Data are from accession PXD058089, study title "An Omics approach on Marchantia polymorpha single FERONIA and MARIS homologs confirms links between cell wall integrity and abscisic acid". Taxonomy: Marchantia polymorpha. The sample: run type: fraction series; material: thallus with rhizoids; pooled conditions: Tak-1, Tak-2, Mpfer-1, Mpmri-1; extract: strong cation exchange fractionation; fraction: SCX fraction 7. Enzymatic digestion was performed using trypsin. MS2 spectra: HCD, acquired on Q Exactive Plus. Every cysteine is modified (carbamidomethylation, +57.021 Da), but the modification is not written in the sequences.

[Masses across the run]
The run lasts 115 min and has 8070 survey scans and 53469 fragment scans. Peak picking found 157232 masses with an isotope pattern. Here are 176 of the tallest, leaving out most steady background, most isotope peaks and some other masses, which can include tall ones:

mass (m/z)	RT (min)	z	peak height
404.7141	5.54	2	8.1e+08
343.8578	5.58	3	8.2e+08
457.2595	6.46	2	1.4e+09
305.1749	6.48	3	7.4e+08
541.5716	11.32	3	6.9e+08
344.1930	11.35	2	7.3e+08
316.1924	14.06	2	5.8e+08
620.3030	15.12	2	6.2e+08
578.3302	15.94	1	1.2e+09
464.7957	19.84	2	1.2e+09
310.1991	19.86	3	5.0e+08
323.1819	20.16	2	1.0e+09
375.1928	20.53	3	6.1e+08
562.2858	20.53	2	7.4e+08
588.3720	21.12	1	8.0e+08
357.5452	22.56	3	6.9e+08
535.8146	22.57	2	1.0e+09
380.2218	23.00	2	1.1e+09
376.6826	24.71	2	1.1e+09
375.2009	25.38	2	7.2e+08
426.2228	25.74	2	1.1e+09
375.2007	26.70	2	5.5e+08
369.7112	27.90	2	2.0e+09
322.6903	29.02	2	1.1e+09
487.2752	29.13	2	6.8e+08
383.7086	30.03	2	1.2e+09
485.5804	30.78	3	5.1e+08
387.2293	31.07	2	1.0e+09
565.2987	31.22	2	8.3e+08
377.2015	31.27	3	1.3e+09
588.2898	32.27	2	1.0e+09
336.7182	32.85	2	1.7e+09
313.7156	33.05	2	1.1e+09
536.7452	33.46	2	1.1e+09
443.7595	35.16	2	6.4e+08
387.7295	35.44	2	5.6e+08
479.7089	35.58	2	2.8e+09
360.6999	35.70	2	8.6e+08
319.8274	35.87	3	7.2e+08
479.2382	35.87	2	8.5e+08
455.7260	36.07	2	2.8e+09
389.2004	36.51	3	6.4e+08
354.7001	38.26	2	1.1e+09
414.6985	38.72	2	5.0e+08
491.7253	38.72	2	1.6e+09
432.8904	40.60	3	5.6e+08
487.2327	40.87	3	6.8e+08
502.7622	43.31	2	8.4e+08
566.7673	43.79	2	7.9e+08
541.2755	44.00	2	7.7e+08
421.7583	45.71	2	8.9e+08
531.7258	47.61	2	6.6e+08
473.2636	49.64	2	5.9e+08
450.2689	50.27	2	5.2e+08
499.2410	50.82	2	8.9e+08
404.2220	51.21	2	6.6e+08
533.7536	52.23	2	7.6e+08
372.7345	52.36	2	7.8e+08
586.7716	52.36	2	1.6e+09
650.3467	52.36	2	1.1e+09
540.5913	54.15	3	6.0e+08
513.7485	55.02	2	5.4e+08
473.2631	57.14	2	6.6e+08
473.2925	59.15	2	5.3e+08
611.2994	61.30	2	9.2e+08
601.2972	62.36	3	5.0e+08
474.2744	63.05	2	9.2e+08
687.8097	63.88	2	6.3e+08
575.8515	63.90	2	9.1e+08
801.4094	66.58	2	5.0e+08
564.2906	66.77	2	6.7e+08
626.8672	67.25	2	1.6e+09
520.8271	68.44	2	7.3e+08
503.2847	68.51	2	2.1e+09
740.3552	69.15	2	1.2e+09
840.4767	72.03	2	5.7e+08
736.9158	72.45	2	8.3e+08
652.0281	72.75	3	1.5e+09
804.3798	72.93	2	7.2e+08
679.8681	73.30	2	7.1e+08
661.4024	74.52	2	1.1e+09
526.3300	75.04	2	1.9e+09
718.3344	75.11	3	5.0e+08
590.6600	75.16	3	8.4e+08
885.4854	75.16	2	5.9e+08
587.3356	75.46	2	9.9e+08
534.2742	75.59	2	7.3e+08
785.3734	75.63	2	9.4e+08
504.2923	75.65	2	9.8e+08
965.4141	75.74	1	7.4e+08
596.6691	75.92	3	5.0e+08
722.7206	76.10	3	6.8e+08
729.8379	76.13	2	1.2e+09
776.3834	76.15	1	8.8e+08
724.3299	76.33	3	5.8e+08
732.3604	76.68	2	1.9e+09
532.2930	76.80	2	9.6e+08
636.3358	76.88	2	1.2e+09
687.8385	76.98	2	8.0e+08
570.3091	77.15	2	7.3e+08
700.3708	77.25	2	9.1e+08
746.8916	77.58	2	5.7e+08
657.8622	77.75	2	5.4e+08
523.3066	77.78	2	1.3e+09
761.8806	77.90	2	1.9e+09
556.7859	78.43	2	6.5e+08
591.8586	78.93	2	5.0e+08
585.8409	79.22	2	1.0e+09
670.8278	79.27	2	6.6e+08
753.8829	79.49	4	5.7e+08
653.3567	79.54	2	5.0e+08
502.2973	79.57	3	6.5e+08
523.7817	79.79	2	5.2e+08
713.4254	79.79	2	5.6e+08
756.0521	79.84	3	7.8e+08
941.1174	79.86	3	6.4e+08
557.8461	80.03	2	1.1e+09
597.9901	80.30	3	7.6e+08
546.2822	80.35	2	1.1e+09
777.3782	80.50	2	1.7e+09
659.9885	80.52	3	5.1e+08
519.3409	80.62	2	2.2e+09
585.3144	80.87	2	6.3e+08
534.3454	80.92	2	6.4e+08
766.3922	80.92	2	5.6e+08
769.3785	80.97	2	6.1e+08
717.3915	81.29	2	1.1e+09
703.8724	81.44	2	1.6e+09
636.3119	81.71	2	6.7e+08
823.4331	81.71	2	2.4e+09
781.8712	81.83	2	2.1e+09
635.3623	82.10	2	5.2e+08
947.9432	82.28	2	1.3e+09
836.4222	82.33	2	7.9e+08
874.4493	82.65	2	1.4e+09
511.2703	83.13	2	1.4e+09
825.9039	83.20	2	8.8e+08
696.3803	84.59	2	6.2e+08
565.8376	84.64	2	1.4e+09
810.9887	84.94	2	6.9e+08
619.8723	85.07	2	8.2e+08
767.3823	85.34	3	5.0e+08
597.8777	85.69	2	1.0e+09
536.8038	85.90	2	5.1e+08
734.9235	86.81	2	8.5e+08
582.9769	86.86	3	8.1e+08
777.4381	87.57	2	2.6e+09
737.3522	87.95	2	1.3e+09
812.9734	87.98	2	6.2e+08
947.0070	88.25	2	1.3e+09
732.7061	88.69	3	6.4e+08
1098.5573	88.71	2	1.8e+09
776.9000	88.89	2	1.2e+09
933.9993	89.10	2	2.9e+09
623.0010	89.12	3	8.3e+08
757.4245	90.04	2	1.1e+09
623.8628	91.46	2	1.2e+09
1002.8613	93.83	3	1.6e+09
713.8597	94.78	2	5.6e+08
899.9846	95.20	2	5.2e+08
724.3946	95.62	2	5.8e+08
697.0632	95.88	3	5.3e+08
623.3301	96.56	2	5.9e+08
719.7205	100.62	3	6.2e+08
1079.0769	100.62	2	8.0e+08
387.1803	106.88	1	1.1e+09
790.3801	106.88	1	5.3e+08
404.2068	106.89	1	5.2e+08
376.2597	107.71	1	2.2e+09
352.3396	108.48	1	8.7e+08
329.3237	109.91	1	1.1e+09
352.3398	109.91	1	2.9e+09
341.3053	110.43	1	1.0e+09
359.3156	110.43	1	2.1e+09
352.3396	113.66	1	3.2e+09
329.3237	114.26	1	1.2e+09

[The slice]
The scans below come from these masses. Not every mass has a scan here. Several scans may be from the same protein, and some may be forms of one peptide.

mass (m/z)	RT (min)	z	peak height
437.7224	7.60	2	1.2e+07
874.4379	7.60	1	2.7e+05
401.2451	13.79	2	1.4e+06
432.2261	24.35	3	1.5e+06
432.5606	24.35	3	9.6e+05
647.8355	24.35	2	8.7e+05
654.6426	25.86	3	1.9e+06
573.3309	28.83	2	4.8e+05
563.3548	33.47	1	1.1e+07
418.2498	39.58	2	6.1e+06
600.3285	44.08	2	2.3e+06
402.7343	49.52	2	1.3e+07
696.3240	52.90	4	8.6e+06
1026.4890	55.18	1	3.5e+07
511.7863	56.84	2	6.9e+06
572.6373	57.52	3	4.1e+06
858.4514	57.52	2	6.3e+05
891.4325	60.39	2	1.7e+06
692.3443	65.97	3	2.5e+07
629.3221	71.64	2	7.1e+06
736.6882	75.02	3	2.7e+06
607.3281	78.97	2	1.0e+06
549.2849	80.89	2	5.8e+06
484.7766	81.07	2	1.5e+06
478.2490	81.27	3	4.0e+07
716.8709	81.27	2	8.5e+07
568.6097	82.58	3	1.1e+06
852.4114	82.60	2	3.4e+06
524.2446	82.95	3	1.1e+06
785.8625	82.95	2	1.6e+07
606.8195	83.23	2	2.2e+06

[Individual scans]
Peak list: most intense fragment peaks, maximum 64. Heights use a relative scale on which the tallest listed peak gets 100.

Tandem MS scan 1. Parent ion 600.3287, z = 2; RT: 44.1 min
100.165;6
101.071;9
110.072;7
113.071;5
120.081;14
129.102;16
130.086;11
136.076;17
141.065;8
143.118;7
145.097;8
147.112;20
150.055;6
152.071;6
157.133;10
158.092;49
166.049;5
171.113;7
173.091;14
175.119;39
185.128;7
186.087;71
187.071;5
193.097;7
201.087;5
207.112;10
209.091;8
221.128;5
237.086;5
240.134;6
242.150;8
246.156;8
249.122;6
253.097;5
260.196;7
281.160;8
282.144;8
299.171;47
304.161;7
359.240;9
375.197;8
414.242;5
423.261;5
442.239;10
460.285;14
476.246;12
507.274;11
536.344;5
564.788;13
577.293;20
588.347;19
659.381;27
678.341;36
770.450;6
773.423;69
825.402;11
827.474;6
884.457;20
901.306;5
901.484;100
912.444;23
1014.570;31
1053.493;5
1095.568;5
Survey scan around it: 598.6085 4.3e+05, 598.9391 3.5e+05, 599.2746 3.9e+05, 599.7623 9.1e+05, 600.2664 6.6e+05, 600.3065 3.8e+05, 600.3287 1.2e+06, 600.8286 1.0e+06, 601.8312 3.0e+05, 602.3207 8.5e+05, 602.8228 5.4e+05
What each peak is:
175.119  y1
246.156  y2
359.240  y3
460.285  y4
588.347  y5
659.381  y6
773.423  y7
901.484  y8
1014.570  y9
186.087  b2
299.171  b3
884.457  y8-NH3
442.239  y8-H2O++
281.160  b3-H2O
282.144  b3-NH3
158.092  a2
157.133  int(AI-CO)
185.128  int(AI)
242.150  int(IQ)
101.071  Imm-Q
Top hit: NAIQNAQTLAR
Certainty: 99%
From: AAA+ ATPase domain-containing protein (Mp_4g17880, A0AAF6BB02)

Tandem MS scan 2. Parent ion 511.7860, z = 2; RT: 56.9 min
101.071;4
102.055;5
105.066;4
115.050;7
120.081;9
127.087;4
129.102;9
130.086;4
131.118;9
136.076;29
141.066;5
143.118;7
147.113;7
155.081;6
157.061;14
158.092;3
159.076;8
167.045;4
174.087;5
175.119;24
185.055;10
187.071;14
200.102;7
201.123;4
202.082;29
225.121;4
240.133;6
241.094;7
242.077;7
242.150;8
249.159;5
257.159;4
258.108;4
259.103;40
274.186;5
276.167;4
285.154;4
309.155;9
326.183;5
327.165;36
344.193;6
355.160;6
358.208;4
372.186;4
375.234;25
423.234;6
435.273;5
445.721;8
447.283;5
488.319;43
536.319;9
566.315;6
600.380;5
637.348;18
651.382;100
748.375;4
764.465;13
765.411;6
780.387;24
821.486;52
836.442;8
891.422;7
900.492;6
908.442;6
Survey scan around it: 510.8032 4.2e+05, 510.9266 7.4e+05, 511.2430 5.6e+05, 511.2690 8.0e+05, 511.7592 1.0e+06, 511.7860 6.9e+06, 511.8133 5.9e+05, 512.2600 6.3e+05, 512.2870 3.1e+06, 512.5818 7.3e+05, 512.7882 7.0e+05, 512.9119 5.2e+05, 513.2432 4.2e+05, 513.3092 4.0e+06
What each peak is:
175.119  y1
274.186  y2
375.234  y3
488.319  y4
651.382  y5
764.465  y6
821.486  y7
202.082  b2
259.103  b3
372.186  b4
158.092  y1-NH3
257.159  y2-NH3
358.208  y3-NH3
185.055  b2-NH3
241.094  b3-H2O
242.077  b3-NH3
355.160  b4-NH3
174.087  a2
344.193  a4
201.123  int(TV)
285.154  int(NGL)
136.076  Imm-Y
Top hit: SNGLYITVR
Certainty: 99%
From: Peptidase S9 prolyl oligopeptidase catalytic domain-containing protein (Mp_1g25790, A0AAF6AUA0)

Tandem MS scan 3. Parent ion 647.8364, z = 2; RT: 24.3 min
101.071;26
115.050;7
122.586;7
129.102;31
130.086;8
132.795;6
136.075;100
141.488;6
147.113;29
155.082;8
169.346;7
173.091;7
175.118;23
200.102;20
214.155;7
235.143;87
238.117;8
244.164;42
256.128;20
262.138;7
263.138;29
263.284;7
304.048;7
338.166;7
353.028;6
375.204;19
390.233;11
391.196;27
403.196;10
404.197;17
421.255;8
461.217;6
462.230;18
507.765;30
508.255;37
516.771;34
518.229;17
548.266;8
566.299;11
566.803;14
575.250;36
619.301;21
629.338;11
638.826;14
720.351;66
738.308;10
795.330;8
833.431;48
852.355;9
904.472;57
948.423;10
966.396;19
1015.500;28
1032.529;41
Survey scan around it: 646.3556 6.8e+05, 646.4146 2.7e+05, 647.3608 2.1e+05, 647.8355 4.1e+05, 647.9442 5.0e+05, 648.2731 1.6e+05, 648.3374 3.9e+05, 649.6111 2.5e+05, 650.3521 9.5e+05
What each peak is:
147.113  y1
262.138  y2
390.233  y3
619.301  y6
720.351  y7
833.431  y8
904.472  y9
1032.529  y10
516.771  y10++
566.299  y11++
263.138  b2
391.196  b3
462.230  b4
129.102  y1-H2O
130.086  y1-NH3
1015.500  y10-NH3
507.765  y10-H2O++
235.143  a2
638.826  parent-H2O++
115.050  int(GG)
200.102  int(QA)
101.071  Imm-Q
136.075  Imm-Y
566.803  y11++ 13C
Top hit: YVQALTGGDKDK
Certainty: 99%
From: Peptidase S9 prolyl oligopeptidase catalytic domain-containing protein (Mp_1g25790, A0AAF6AUA0)

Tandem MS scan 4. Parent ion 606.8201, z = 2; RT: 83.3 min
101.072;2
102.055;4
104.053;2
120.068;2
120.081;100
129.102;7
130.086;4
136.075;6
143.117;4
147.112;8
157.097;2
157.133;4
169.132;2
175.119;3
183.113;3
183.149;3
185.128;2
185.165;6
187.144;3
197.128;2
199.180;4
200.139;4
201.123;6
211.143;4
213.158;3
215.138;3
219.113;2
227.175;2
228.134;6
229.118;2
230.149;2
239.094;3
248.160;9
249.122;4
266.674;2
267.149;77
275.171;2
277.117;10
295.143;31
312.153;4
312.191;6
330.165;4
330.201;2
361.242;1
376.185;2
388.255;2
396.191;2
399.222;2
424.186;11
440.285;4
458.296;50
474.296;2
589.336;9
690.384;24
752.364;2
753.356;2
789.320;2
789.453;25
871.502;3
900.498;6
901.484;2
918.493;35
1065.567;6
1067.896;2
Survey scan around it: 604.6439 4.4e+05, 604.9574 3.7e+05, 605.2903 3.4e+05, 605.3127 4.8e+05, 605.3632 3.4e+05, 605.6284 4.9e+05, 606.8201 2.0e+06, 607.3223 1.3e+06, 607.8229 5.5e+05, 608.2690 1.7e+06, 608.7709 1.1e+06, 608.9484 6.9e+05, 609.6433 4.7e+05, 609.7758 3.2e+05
What each peak is:
147.112  y1
248.160  y2
361.242  y3
458.296  y4
589.336  y5
690.384  y6
789.453  y7
918.493  y8
1065.567  y9
295.143  b2
424.186  b3
129.102  y1-H2O
130.086  y1-NH3
230.149  y2-H2O
440.285  y4-H2O
267.149  a2
396.191  a3
183.113  int(VT-H2O)
183.149  int(PL-CO)
187.144  int(LT-CO)
197.128  int(LT-H2O)
201.123  int(VT)
211.143  int(PL)
215.138  int(LT)
229.118  int(EV)
249.122  int(FE-CO)
277.117  int(FE)
312.153  int(EVT-H2O)
312.191  int(PLT)
330.165  int(EVT)
376.185  int(FEV)
102.055  Imm-E
104.053  Imm-M
120.081  Imm-F
Top hit: FFEVTMPLTK
Certainty: 99%
From: Peptide N-acetyl-beta-D-glucosaminyl asparaginase amidase A N-terminal domain-containing protein (AXG93_4010s1240, A0A176VI92)

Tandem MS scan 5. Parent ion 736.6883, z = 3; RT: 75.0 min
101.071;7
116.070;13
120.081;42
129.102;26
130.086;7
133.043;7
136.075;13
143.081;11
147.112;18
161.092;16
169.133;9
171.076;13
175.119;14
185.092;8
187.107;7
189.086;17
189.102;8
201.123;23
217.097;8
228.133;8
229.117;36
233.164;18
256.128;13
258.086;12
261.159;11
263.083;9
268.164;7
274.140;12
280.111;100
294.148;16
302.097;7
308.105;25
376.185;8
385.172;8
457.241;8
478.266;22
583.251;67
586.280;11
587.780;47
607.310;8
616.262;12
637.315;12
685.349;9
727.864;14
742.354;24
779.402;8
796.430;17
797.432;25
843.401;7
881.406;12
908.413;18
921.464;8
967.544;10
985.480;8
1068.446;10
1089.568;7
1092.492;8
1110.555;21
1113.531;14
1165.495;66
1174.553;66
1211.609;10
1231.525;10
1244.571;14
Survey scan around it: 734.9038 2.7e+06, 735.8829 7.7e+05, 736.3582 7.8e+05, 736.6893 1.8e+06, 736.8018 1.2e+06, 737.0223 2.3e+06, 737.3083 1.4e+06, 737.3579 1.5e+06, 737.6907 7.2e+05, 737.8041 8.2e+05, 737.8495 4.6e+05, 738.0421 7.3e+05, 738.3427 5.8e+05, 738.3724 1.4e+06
What each peak is:
147.112  y1
294.148  y2
742.354  y6
843.401  y7
1174.553  y10
587.780  y10++
637.315  y11++
189.086  b2
129.102  y1-H2O
130.086  y1-NH3
779.402  y7-CH4SO
1110.555  y10-CH4SO
171.076  b2-H2O
1113.531  b12-H2O
161.092  a2
256.128  int(SSV-H2O)
274.140  int(SSV)
120.081  Imm-F
Top hit: STSGSLESSVVPSFTPHVDM[Oxidation]K
Certainty: 90%
From: Peptide N-acetyl-beta-D-glucosaminyl asparaginase amidase A N-terminal domain-containing protein (AXG93_4010s1240, A0A176VI92)

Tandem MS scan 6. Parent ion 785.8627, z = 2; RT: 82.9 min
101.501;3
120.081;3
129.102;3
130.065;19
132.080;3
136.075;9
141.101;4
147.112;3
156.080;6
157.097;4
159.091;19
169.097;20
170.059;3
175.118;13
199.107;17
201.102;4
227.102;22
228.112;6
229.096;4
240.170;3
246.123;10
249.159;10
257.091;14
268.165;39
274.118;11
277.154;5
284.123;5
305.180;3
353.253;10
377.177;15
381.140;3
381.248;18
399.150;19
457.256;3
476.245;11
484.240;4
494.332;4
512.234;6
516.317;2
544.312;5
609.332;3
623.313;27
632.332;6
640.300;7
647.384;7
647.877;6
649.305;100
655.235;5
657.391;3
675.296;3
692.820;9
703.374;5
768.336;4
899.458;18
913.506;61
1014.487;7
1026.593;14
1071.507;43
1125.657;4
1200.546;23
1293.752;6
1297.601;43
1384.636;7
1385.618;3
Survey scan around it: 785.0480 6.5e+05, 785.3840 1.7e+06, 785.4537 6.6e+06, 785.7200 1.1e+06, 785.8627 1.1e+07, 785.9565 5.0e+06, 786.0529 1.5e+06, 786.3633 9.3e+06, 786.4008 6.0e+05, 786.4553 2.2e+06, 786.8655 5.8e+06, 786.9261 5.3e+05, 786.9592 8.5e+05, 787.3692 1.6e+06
What each peak is:
175.118  y1
377.177  y3
476.245  y4
623.313  y5
899.458  y7
1014.487  y8
1071.507  y9
1200.546  y10
1297.601  y11
649.305  y11++
1384.636  y12
692.820  y12++
274.118  b2
640.300  y11-H2O++
246.123  a2
199.107  int(PE-CO)
227.102  int(PE)
284.123  int(PEG)
399.150  int(PEGD)
512.234  int(PEGDL)
675.296  int(PEGDLY)
120.081  Imm-F
136.075  Imm-Y
159.091  Imm-W
Top hit: WSPEGDLYFVSDR
Certainty: 99%
From: Peptidase S9 prolyl oligopeptidase catalytic domain-containing protein (Mp_1g25790, A0AAF6AUA0)
Apparently also in the isolation window: LYPAVLPLAGGNVTGK, 2+, precursor 785.45. Ions: y1 147.112, b2 277.154, y3 305.180, b5 544.312, y7 632.332, b6 657.391, y8 703.374, y10 913.506, y11 1026.593, y12 1125.657, y14 1293.752

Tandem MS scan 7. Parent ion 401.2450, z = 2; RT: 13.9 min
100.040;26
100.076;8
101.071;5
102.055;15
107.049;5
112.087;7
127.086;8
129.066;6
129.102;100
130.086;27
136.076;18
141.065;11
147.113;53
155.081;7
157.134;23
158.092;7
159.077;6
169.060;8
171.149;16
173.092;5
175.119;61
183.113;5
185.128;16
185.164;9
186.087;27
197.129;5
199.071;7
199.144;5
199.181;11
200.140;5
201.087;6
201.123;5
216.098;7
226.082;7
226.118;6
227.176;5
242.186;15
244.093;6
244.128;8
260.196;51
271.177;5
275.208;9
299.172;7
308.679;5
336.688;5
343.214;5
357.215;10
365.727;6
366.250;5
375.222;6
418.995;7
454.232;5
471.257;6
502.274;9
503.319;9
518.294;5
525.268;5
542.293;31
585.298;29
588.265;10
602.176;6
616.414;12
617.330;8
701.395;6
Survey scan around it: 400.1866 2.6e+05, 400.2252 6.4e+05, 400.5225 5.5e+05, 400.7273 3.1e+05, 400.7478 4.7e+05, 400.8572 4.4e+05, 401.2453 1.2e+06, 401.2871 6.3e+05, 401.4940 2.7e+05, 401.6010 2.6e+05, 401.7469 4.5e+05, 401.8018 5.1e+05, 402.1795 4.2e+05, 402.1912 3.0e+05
What each peak is:
147.113  y1
260.196  y2
375.222  y3
503.319  y4
365.727  y6++
186.087  b2
299.172  b3
542.293  b5
129.102  y1-H2O
130.086  y1-NH3
242.186  y2-H2O
357.215  y3-H2O
169.060  b2-NH3
525.268  b5-NH3
158.092  a2
271.177  a3
471.257  int(NLKD)
Top hit: ANLKDIK
Certainty: 99%
From: Glucan endo-1,3-beta-D-glucosidase (AXG93_1772s1050, A0A176WIF0)

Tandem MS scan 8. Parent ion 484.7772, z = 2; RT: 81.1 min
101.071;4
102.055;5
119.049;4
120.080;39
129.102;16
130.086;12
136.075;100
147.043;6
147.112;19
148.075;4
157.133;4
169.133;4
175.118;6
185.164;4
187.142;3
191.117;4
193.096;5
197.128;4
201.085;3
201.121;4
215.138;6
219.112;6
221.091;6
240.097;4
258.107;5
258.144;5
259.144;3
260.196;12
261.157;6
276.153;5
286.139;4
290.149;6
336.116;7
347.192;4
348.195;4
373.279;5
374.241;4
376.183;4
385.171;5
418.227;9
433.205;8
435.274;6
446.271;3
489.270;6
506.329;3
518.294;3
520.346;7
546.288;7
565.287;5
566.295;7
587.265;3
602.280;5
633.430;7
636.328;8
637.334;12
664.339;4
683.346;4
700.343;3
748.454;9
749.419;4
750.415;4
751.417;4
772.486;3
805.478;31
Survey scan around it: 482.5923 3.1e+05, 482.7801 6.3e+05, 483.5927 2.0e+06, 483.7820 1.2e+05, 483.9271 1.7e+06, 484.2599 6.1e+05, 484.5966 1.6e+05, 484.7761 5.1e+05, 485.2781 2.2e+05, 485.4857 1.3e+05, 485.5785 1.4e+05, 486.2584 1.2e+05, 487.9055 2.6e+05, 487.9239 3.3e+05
What each peak is:
147.112  y1
260.196  y2
373.279  y3
520.346  y4
633.430  y5
748.454  y6
805.478  y7
221.091  b2
336.116  b3
129.102  y1-H2O
130.086  y1-NH3
193.096  a2
261.157  int(IF)
286.139  int(GDI)
374.241  int(IFL)
376.183  int(DIF)
433.205  int(GDIF)
489.270  int(DIFL)
120.080  Imm-F
136.075  Imm-Y
Top hit: YGDIFLLK
Certainty: 99%
From: trans-cinnamate 4-monooxygenase (AXG93_242s1150, A0A176VLX3)
Apparently also in the isolation window: LTEQEVIAFAAEK, 3+, precursor 483.59. Ions: b2 215.138, y2 276.153, y3 347.192, y4 418.227, y6 636.328, b6 700.343, y7 749.419

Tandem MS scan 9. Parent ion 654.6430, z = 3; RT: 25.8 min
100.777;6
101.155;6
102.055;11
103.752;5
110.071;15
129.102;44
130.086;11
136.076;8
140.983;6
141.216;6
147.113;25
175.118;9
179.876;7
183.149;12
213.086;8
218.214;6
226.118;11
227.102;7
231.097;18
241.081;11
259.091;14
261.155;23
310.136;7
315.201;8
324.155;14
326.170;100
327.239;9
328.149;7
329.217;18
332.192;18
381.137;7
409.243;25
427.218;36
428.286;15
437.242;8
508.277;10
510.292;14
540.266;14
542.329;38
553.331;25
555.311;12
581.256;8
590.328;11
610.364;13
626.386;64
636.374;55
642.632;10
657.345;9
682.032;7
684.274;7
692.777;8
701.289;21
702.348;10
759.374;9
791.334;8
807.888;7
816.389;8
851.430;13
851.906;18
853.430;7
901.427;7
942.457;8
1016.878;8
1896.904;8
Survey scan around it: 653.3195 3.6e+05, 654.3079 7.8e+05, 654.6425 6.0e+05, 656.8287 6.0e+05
What each peak is:
147.113  y1
261.155  y2
332.192  y3
542.329  y5
657.345  y6
702.348  y13++
759.374  y14++
816.389  y15++
851.906  y16++
259.091  b2
129.102  y1-H2O
130.086  y1-NH3
807.888  y15-NH3++
241.081  b2-H2O
701.289  b13-H2O++
102.055  a1
231.097  a2
326.170  int(IDP)
110.071  Imm-H
Top hit: EEANNSSHHQGIDPIANK selected as M+1
Certainty: 99%
From: AAA+ ATPase domain-containing protein (Mp_4g17880, A0AAF6BB02)

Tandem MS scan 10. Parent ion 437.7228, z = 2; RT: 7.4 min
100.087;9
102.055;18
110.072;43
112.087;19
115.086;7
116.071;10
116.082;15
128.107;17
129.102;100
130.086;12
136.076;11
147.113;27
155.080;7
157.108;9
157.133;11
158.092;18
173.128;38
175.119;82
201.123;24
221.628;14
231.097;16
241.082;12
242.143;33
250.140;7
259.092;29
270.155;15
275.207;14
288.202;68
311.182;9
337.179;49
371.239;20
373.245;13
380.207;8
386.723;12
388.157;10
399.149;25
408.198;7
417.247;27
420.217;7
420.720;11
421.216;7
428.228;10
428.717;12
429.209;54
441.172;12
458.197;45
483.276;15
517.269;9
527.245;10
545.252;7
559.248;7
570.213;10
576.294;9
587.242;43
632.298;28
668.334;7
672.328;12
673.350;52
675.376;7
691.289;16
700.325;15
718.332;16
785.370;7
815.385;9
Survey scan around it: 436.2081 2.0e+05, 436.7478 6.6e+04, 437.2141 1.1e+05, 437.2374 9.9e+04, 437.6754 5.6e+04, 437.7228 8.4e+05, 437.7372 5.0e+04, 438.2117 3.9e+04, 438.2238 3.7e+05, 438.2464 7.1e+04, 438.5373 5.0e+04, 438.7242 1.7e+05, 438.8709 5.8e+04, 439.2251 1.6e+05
What each peak is:
175.119  y1
288.202  y2
417.247  y3
718.332  y6
458.197  b4
587.242  b5
700.325  b6
157.108  y1-H2O
158.092  y1-NH3
441.172  b4-NH3
570.213  b5-NH3
559.248  a5
672.328  a6
428.717  parent-H2O++
429.209  parent-NH3++
102.055  Imm-E
112.087  Imm-R-NH3
Top hit: RGEDELR
Certainty: 98%
From: Glucan endo-1,3-beta-D-glucosidase (AXG93_1772s1050, A0A176WIF0)

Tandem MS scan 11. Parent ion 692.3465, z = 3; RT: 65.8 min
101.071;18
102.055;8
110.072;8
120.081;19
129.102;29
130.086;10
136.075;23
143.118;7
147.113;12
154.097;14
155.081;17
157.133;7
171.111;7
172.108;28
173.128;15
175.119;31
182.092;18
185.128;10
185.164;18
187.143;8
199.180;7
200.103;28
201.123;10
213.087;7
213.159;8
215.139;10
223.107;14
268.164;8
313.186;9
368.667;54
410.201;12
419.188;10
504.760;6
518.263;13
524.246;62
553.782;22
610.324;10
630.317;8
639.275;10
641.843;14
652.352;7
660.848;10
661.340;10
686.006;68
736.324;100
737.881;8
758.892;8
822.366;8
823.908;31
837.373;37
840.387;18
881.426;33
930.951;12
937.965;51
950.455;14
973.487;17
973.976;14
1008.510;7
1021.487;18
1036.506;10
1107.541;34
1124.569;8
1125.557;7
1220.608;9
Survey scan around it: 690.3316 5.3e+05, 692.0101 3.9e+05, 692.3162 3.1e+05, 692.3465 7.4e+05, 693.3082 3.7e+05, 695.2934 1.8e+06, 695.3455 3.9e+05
What each peak is:
175.119  y1
524.246  y4
639.275  y5
736.324  y6
368.667  y6++
837.373  y7
419.188  y7++
950.455  y8
1021.487  y9
737.881  y13++
823.908  y15++
881.426  y16++
937.965  y17++
973.487  y18++
200.103  b2
313.186  b3
1124.569  b11
182.092  b2-H2O
410.201  b4-H2O
840.387  b8-NH3
1036.506  b10-NH3
518.263  b10-H2O++
1107.541  b11-NH3
553.782  b11-H2O++
610.324  b12-H2O++
660.848  b13-H2O++
661.340  b13-NH3++
101.071  a1
172.108  a2
686.006  parent-H2O+++
143.118  int(VA-CO)
157.133  int(AL-CO)
171.111  int(VA)
185.128  int(AL)
187.143  int(LT-CO)
213.087  int(PD)
215.139  int(LT)
268.164  int(PVA)
102.055  Imm-E
136.075  Imm-Y
Top hit: QALDGDRTPVALTPDYGER selected as M+1
Certainty: 99%
From: Peptidase S9 prolyl oligopeptidase catalytic domain-containing protein (Mp_1g25790, A0AAF6AUA0)

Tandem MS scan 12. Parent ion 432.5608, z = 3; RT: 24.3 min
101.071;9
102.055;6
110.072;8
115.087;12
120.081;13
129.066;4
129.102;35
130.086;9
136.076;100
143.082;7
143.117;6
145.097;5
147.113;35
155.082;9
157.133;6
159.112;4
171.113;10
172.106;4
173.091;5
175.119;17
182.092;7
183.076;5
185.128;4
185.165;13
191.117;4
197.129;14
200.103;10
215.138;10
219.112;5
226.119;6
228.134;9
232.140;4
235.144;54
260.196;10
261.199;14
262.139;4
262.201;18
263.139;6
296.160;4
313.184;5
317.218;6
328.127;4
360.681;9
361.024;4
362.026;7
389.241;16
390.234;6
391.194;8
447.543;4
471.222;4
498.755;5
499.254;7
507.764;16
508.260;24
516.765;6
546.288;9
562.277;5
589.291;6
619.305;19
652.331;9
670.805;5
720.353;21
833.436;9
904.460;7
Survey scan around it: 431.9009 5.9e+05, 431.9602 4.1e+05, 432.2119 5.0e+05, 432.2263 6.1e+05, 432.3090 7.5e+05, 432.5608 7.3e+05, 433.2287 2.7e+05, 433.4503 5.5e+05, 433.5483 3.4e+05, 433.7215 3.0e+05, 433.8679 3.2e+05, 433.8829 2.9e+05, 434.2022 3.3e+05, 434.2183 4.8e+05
What each peak is:
147.113  y1
262.139  y2
390.234  y3
562.277  y5
619.305  y6
720.353  y7
360.681  y7++
833.436  y8
904.460  y9
516.765  y10++
263.139  b2
391.194  b3
129.102  y1-H2O
130.086  y1-NH3
507.764  y10-H2O++
508.260  b10-H2O++
235.144  a2
157.133  int(AL-CO)
172.106  int(QA-CO)
185.128  int(AL)
197.129  int(LT-H2O)
200.103  int(QA)
215.138  int(LT)
228.134  int(VQ)
313.184  int(QAL)
101.071  Imm-Q
136.076  Imm-Y
Top hit: YVQALTGGDKDK selected as M+1
Certainty: 99%
From: Peptidase S9 prolyl oligopeptidase catalytic domain-containing protein (Mp_1g25790, A0AAF6AUA0)

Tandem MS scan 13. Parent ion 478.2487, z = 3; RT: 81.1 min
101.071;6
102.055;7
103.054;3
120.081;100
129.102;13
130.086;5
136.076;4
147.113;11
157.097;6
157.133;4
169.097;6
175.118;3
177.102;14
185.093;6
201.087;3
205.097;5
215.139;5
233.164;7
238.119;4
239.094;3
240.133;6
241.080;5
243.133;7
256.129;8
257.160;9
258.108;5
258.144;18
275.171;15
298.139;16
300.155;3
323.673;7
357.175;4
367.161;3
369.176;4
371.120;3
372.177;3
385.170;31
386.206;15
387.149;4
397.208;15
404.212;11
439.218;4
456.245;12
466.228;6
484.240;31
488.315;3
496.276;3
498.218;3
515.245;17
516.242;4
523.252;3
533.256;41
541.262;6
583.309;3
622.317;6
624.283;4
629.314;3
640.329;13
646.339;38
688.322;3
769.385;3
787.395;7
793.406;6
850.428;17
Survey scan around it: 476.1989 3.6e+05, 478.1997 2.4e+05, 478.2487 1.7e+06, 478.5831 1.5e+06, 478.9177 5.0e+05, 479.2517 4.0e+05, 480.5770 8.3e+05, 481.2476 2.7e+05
What each peak is:
147.113  y1
275.171  y2
404.212  y3
533.256  y4
646.339  y5
323.673  y5++
793.406  y6
397.208  y6++
850.428  y7
185.093  b2
256.129  b3
385.170  b4
484.240  b5
583.309  b6
640.329  b7
787.395  b8
129.102  y1-H2O
130.086  y1-NH3
257.160  y2-H2O
258.144  y2-NH3
386.206  y3-H2O
515.245  y4-H2O
629.314  y5-NH3
238.119  b3-H2O
367.161  b4-H2O
466.228  b5-H2O
622.317  b7-H2O
769.385  b8-H2O
157.097  a2
357.175  a4
456.245  a5
169.097  int(PA)
177.102  int(GF-CO)
201.087  int(AE)
205.097  int(GF)
215.139  int(LE-CO)
243.133  int(LE)
258.108  int(EQ)
298.139  int(PAE)
300.155  int(AEV)
372.177  int(LEE)
387.149  int(EEQ)
496.276  int(PAEVV)
101.071  Imm-Q
102.055  Imm-E
120.081  Imm-F
Top hit: SPAEVVGFLEEQK
Certainty: 99%
From: Glucan endo-1,3-beta-D-glucosidase (AXG93_1772s1050, A0A176WIF0)

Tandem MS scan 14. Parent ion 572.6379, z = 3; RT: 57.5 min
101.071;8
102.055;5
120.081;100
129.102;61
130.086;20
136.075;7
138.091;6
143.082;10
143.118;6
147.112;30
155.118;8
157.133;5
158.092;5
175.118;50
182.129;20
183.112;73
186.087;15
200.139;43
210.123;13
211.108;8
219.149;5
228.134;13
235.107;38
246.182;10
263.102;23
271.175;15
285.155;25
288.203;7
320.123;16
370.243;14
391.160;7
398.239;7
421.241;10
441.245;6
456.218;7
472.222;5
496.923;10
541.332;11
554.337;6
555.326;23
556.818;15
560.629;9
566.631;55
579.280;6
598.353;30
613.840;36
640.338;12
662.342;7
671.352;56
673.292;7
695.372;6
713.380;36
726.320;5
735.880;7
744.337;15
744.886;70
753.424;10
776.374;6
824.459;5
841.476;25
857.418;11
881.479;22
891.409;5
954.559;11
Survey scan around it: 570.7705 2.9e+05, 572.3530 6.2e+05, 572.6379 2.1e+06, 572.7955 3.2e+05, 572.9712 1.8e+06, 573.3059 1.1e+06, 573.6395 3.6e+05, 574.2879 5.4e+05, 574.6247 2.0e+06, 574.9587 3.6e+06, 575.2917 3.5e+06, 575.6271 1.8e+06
What each peak is:
147.112  y1
246.182  y2
541.332  y5
598.353  y6
713.380  y7
841.476  y8
421.241  y8++
954.559  y9
556.818  y11++
613.840  y12++
671.352  y13++
744.886  y14++
496.923  y14+++
228.134  b2
129.102  y1-H2O
130.086  y1-NH3
695.372  y7-H2O
662.342  y13-H2O++
735.880  y14-H2O++
210.123  b2-H2O
211.108  b2-NH3
472.222  b4-H2O
673.292  b6-H2O
857.418  b8-H2O
579.280  b11-H2O++
101.071  a1
200.139  a2
566.631  parent-H2O+++
120.081  Imm-F
Top hit: QVFDNSAIKDGPPTVK
Certainty: 99%
From: DUF6816 domain-containing protein (Mp_6g09330, A0AAF6BQ70)
Apparently also in the isolation window: DFGALALHGDK, 2+, precursor 572.29. Ions: b2 263.102, b3 320.123, b4 391.160, y4 456.218, y6 640.338, y7 753.424, y8 824.459, y9 881.479

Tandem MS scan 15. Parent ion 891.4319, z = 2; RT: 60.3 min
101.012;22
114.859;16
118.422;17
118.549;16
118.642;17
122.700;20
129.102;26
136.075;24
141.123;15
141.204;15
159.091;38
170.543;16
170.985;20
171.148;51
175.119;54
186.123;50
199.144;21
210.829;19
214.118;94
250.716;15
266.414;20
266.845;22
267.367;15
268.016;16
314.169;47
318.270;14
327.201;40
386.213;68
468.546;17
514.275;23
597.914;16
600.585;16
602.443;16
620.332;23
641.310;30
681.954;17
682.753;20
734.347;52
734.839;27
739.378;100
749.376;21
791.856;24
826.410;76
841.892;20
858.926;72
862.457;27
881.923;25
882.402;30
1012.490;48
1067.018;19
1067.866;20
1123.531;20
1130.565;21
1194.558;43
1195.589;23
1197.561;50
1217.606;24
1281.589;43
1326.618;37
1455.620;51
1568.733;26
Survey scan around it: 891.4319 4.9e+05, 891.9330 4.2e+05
What each peak is:
175.119  y1
386.213  y3
514.275  y4
739.378  y6
826.410  y7
1012.490  y8
1197.561  y10
1326.618  y11
1568.733  y13
214.118  b2
327.201  b3
1123.531  y9-NH3
186.123  a2
159.091  Imm-W
Top hit: NVIEEGQWSPQQPNR
Certainty: 99%
From: DUF6816 domain-containing protein (Mp_6g09330, A0AAF6BQ70)

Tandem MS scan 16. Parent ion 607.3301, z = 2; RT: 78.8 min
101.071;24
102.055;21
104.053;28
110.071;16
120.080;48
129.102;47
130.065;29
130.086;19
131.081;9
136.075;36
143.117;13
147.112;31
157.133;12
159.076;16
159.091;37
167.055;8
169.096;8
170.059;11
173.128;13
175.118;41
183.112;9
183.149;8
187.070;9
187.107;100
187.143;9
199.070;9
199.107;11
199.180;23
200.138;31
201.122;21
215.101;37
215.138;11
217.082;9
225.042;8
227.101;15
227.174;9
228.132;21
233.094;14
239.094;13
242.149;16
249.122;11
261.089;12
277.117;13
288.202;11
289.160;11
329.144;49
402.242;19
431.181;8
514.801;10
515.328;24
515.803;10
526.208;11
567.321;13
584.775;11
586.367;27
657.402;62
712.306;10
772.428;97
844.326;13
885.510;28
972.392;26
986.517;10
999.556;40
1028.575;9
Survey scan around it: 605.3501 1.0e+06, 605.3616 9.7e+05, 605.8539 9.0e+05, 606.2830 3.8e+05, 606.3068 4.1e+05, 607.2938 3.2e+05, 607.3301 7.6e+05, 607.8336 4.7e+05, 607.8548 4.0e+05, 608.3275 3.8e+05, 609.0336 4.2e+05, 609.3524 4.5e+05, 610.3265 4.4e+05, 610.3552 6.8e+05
What each peak is:
175.118  y1
289.160  y2
402.242  y3
515.328  y4
586.367  y5
657.402  y6
772.428  y7
885.510  y8
999.556  y9
215.101  b2
329.144  b3
187.107  a2
Top hit: DVNLDAALLNR
Certainty: 99%
From: Glucan endo-1,3-beta-D-glucosidase (AXG93_1772s1050, A0A176WIF0)

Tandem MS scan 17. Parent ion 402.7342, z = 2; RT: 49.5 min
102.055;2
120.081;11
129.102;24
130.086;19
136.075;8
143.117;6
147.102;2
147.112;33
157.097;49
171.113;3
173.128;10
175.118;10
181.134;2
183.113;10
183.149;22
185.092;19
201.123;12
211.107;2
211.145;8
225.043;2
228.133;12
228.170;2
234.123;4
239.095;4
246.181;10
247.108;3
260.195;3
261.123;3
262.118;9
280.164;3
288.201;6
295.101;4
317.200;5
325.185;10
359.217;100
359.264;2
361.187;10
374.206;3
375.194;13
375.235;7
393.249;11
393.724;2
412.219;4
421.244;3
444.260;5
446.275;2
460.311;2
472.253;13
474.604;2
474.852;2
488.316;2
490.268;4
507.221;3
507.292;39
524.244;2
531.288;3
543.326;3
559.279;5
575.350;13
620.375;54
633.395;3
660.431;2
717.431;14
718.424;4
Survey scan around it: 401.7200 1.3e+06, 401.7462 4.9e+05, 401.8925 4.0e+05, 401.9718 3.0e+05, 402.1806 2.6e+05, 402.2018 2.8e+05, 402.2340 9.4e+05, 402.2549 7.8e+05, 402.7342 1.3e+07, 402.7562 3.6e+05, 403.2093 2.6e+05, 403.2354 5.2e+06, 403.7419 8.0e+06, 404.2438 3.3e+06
What each peak is:
147.112  y1
246.181  y2
393.249  y3
507.292  y4
620.375  y5
717.431  y6
359.217  y6++
185.092  b2
412.219  b4
129.102  y1-H2O
130.086  y1-NH3
228.170  y2-H2O
375.235  y3-H2O
490.268  y4-NH3
280.164  b3-H2O
157.097  a2
393.724  parent-H2O++
183.149  int(PI-CO)
211.145  int(PI)
228.133  int(IN)
234.123  int(NF-CO)
262.118  int(NF)
325.185  int(PIN)
361.187  int(NFV)
472.253  int(PINF)
120.081  Imm-F
Top hit: SPINFVK
Certainty: 99%
From: Peptidase S9 prolyl oligopeptidase catalytic domain-containing protein (Mp_1g25790, A0AAF6AUA0)

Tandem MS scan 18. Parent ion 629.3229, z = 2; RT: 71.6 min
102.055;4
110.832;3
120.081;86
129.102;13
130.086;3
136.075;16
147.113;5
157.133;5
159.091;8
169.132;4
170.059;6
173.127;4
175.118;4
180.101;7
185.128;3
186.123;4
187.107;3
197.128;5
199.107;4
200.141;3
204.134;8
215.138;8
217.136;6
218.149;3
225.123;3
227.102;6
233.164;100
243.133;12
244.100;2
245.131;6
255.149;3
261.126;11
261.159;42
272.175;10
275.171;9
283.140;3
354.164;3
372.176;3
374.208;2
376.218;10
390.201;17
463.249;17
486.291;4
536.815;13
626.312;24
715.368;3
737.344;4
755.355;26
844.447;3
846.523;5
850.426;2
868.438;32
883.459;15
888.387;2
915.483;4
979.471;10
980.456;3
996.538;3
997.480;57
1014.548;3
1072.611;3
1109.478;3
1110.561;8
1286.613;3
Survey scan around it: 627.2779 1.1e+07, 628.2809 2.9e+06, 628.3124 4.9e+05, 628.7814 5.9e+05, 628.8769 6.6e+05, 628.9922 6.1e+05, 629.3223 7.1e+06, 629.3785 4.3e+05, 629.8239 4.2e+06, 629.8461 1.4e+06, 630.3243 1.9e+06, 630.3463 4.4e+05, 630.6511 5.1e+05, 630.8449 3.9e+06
What each peak is:
147.113  y1
204.134  y2
275.171  y3
376.218  y4
463.249  y5
626.312  y6
755.355  y7
868.438  y8
997.480  y9
1110.561  y10
261.159  b2
390.201  b3
129.102  y1-H2O
130.086  y1-NH3
186.123  y2-H2O
187.107  y2-NH3
737.344  y7-H2O
850.426  y8-H2O
979.471  y9-H2O
980.456  y9-NH3
233.164  a2
215.138  int(LE-CO)
225.123  int(LE-H2O)
243.133  int(LE)
354.164  int(ELE-H2O)
372.176  int(ELE)
102.055  Imm-E
120.081  Imm-F
136.075  Imm-Y
Top hit: FLELEYSTAGK
Certainty: 99%
From: AAA+ ATPase domain-containing protein (Mp_4g17880, A0AAF6BB02)

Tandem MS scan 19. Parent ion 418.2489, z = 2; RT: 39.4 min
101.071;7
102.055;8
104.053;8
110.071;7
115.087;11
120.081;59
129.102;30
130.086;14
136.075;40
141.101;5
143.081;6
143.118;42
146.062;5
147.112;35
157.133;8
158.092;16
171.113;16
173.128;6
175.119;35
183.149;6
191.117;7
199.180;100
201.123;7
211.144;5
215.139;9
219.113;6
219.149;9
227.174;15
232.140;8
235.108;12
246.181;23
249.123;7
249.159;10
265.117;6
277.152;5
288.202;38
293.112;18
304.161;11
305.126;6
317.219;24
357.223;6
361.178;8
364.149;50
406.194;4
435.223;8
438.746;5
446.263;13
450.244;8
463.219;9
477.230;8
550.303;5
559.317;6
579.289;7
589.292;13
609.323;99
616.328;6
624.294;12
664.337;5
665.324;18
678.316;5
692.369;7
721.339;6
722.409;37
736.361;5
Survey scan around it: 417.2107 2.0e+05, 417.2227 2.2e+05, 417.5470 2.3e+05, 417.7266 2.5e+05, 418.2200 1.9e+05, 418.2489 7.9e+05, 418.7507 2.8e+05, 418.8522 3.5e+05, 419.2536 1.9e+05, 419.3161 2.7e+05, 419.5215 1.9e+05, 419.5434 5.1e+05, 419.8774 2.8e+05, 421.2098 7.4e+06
What each peak is:
147.112  y1
246.181  y2
317.219  y3
446.263  y4
609.323  y5
722.409  y6
227.174  b2
129.102  y1-H2O
130.086  y1-NH3
199.180  a2
364.149  int(YEA)
406.194  int(IYE)
463.219  int(YEAV)
477.230  int(IYEA)
102.055  Imm-E
136.075  Imm-Y
Top hit: IIYEAVK
Certainty: 99%
From: Peptidase S9 prolyl oligopeptidase catalytic domain-containing protein (Mp_1g25790, A0AAF6AUA0)

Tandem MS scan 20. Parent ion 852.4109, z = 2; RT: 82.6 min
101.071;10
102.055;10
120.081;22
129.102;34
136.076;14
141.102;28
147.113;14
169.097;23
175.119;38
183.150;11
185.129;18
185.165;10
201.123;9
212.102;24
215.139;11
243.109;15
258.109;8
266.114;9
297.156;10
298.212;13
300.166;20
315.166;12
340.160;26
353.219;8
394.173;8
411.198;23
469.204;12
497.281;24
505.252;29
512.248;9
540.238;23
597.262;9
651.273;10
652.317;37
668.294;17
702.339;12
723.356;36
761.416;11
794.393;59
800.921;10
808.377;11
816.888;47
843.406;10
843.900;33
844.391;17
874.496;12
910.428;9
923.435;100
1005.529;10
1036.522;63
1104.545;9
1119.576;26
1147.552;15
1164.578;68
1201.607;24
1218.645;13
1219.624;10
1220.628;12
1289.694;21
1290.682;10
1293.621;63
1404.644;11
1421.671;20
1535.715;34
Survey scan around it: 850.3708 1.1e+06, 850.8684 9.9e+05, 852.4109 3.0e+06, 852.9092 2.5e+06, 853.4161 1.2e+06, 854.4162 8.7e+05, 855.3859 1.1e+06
What each peak is:
175.119  y1
505.252  y4
652.317  y5
723.356  y6
794.393  y7
923.435  y8
1036.522  y9
1164.578  y10
1293.621  y11
1421.671  y12
1535.715  y13
816.888  y14++
169.097  b2
411.198  b4
540.238  b5
668.294  b6
910.428  b8
1147.552  y10-NH3
1404.644  y12-NH3
702.339  y12-H2O++
808.377  y14-NH3++
266.114  b3-NH3
394.173  b4-NH3
651.273  b6-NH3
141.102  a2
512.248  a5
843.406  parent-H2O++
843.900  parent-NH3++
212.102  int(PN)
243.109  int(NQ)
258.109  int(QE)
340.160  int(PNQ)
469.204  int(PNQE)
597.262  int(PNQEQ)
101.071  Imm-Q
102.055  Imm-E
120.081  Imm-F
Top hit: APNQEQIEAAFGSWR
Certainty: 99%
From: Peptidase S9 prolyl oligopeptidase catalytic domain-containing protein (Mp_1g25790, A0AAF6AUA0)

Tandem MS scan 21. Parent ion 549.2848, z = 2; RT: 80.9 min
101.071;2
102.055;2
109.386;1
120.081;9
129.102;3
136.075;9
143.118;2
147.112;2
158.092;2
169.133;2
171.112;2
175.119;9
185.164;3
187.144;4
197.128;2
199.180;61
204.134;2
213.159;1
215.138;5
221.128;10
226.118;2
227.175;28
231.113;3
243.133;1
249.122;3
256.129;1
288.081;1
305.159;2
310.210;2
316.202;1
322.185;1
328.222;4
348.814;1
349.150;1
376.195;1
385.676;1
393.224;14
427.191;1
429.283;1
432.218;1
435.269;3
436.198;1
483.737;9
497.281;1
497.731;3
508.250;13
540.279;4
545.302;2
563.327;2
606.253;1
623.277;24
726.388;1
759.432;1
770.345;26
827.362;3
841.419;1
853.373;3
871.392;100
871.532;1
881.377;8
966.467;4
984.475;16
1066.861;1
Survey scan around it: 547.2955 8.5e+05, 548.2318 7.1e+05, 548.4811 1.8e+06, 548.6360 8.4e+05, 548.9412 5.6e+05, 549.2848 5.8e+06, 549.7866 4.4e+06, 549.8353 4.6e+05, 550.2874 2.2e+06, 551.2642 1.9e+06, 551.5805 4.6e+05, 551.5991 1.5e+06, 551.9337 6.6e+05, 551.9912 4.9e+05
What each peak is:
175.119  y1
322.185  y2
393.224  y3
508.250  y4
623.277  y5
770.345  y6
385.676  y6++
871.392  y7
436.198  y7++
984.475  y8
227.175  b2
328.222  b3
158.092  y1-NH3
305.159  y2-NH3
376.195  y3-NH3
606.253  y5-NH3
427.191  y7-H2O++
966.467  y8-H2O
483.737  y8-H2O++
310.210  b3-H2O
199.180  a2
540.279  parent-H2O++
187.144  int(LT-CO)
197.128  int(LT-H2O)
215.138  int(LT)
221.128  int(TF-CO)
231.113  int(TF-H2O)
249.122  int(TF)
120.081  Imm-F
Top hit: ILTFDDAFR
Certainty: 99%
From: AAA+ ATPase domain-containing protein (Mp_4g17880, A0AAF6BB02)

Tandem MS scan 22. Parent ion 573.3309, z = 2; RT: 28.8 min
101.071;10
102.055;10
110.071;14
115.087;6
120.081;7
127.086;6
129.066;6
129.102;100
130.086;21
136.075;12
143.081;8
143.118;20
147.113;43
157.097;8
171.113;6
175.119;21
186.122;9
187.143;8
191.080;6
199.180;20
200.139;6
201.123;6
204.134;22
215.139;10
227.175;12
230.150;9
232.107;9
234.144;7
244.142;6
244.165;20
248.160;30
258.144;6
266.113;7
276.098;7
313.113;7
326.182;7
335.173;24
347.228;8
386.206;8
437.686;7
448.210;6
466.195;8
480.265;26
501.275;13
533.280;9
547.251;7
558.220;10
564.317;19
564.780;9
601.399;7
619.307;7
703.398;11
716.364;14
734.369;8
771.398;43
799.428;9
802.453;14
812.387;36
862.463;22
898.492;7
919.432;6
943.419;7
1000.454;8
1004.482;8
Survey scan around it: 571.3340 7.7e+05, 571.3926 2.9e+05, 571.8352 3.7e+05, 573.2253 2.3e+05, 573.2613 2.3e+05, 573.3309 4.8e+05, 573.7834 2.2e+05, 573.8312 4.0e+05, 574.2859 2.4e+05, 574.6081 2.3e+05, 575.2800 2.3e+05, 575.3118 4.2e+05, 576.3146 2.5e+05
What each peak is:
147.113  y1
248.160  y2
347.228  y3
703.398  y6
799.428  b8
898.492  b9
129.102  y1-H2O
130.086  y1-NH3
230.150  y2-H2O
326.182  b4-H2O
102.055  Imm-E
Top hit: GGTKVENLVTK
Certainty: 99%
From: DUF6816 domain-containing protein (Mp_6g09330, A0AAF6BQ70)

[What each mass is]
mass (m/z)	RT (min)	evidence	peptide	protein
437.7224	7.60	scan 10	RGEDELR	Glucan endo-1,3-beta-D-glucosidase (A0A176WIF0)
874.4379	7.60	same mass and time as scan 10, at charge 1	RGEDELR	Glucan endo-1,3-beta-D-glucosidase (A0A176WIF0)
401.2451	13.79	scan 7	ANLKDIK	Glucan endo-1,3-beta-D-glucosidase (A0A176WIF0)
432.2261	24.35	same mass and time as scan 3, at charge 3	YVQALTGGDKDK	Peptidase S9 prolyl oligopeptidase catalytic domain-containing protein (A0AAF6AUA0)
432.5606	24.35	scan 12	YVQALTGGDKDK selected as M+1	Peptidase S9 prolyl oligopeptidase catalytic domain-containing protein (A0AAF6AUA0)
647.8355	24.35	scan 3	YVQALTGGDKDK	Peptidase S9 prolyl oligopeptidase catalytic domain-containing protein (A0AAF6AUA0)
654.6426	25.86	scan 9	EEANNSSHHQGIDPIANK selected as M+1	AAA+ ATPase domain-containing protein (A0AAF6BB02)
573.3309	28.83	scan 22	GGTKVENLVTK	DUF6816 domain-containing protein (A0AAF6BQ70)
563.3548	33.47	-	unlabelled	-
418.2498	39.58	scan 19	IIYEAVK	Peptidase S9 prolyl oligopeptidase catalytic domain-containing protein (A0AAF6AUA0)
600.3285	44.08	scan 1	NAIQNAQTLAR	AAA+ ATPase domain-containing protein (A0AAF6BB02)
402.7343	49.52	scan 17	SPINFVK	Peptidase S9 prolyl oligopeptidase catalytic domain-containing protein (A0AAF6AUA0)
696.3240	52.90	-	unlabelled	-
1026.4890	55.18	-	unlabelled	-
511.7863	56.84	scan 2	SNGLYITVR	Peptidase S9 prolyl oligopeptidase catalytic domain-containing protein (A0AAF6AUA0)
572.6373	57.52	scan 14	QVFDNSAIKDGPPTVK	DUF6816 domain-containing protein (A0AAF6BQ70)
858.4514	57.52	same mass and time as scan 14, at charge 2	QVFDNSAIKDGPPTVK	DUF6816 domain-containing protein (A0AAF6BQ70)
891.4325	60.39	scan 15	NVIEEGQWSPQQPNR	DUF6816 domain-containing protein (A0AAF6BQ70)
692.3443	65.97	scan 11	QALDGDRTPVALTPDYGER selected as M+1	Peptidase S9 prolyl oligopeptidase catalytic domain-containing protein (A0AAF6AUA0)
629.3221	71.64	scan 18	FLELEYSTAGK	AAA+ ATPase domain-containing protein (A0AAF6BB02)
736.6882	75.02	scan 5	STSGSLESSVVPSFTPHVDM[Oxidation]K	Peptide N-acetyl-beta-D-glucosaminyl asparaginase amidase A N-terminal domain-containing protein (A0A176VI92)
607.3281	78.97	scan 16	DVNLDAALLNR	Glucan endo-1,3-beta-D-glucosidase (A0A176WIF0)
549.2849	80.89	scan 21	ILTFDDAFR	AAA+ ATPase domain-containing protein (A0AAF6BB02)
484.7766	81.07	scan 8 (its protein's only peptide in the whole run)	YGDIFLLK	trans-cinnamate 4-monooxygenase (A0A176VLX3) (rests on one peptide)
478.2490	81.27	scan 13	SPAEVVGFLEEQK	Glucan endo-1,3-beta-D-glucosidase (A0A176WIF0)
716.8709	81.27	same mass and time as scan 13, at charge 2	SPAEVVGFLEEQK	Glucan endo-1,3-beta-D-glucosidase (A0A176WIF0)
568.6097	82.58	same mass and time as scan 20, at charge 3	APNQEQIEAAFGSWR	Peptidase S9 prolyl oligopeptidase catalytic domain-containing protein (A0AAF6AUA0)
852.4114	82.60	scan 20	APNQEQIEAAFGSWR	Peptidase S9 prolyl oligopeptidase catalytic domain-containing protein (A0AAF6AUA0)
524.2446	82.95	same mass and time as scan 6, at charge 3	WSPEGDLYFVSDR	Peptidase S9 prolyl oligopeptidase catalytic domain-containing protein (A0AAF6AUA0)
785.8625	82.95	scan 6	WSPEGDLYFVSDR	Peptidase S9 prolyl oligopeptidase catalytic domain-containing protein (A0AAF6AUA0)
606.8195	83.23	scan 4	FFEVTMPLTK	Peptide N-acetyl-beta-D-glucosaminyl asparaginase amidase A N-terminal domain-containing protein (A0A176VI92)

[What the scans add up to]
- Scans 1, 9, 18 and 21: 4 peptides of AAA+ ATPase domain-containing protein (Mp_4g17880, A0AAF6BB02). These scans cover residues 177-187, 450-467, 576-584 and 640-650 of its 678 residues.
- Scans 2, 3, 6, 11, 12, 17, 19 and 20: 7 peptides of Peptidase S9 prolyl oligopeptidase catalytic domain-containing protein (Mp_1g25790, A0AAF6AUA0). These scans cover residues 87-101, 195-213, 225-233, 332-344, 650-661, 668-674 and 698-704 of its 762 residues.
- Scans 4 and 5: 2 peptides of Peptide N-acetyl-beta-D-glucosaminyl asparaginase amidase A N-terminal domain-containing protein (AXG93_4010s1240, A0A176VI92). These scans cover residues 79-88 and 419-439 of its 625 residues.
- Scans 7, 10, 13 and 16: 4 peptides of Glucan endo-1,3-beta-D-glucosidase (AXG93_1772s1050, A0A176WIF0). These scans cover residues 58-70, 167-173, 233-243 and 341-347 of its 386 residues.
- Scans 14, 15 and 22: 3 peptides of DUF6816 domain-containing protein (Mp_6g09330, A0AAF6BQ70). These scans cover residues 221-235, 242-252 and 271-286 of its 343 residues.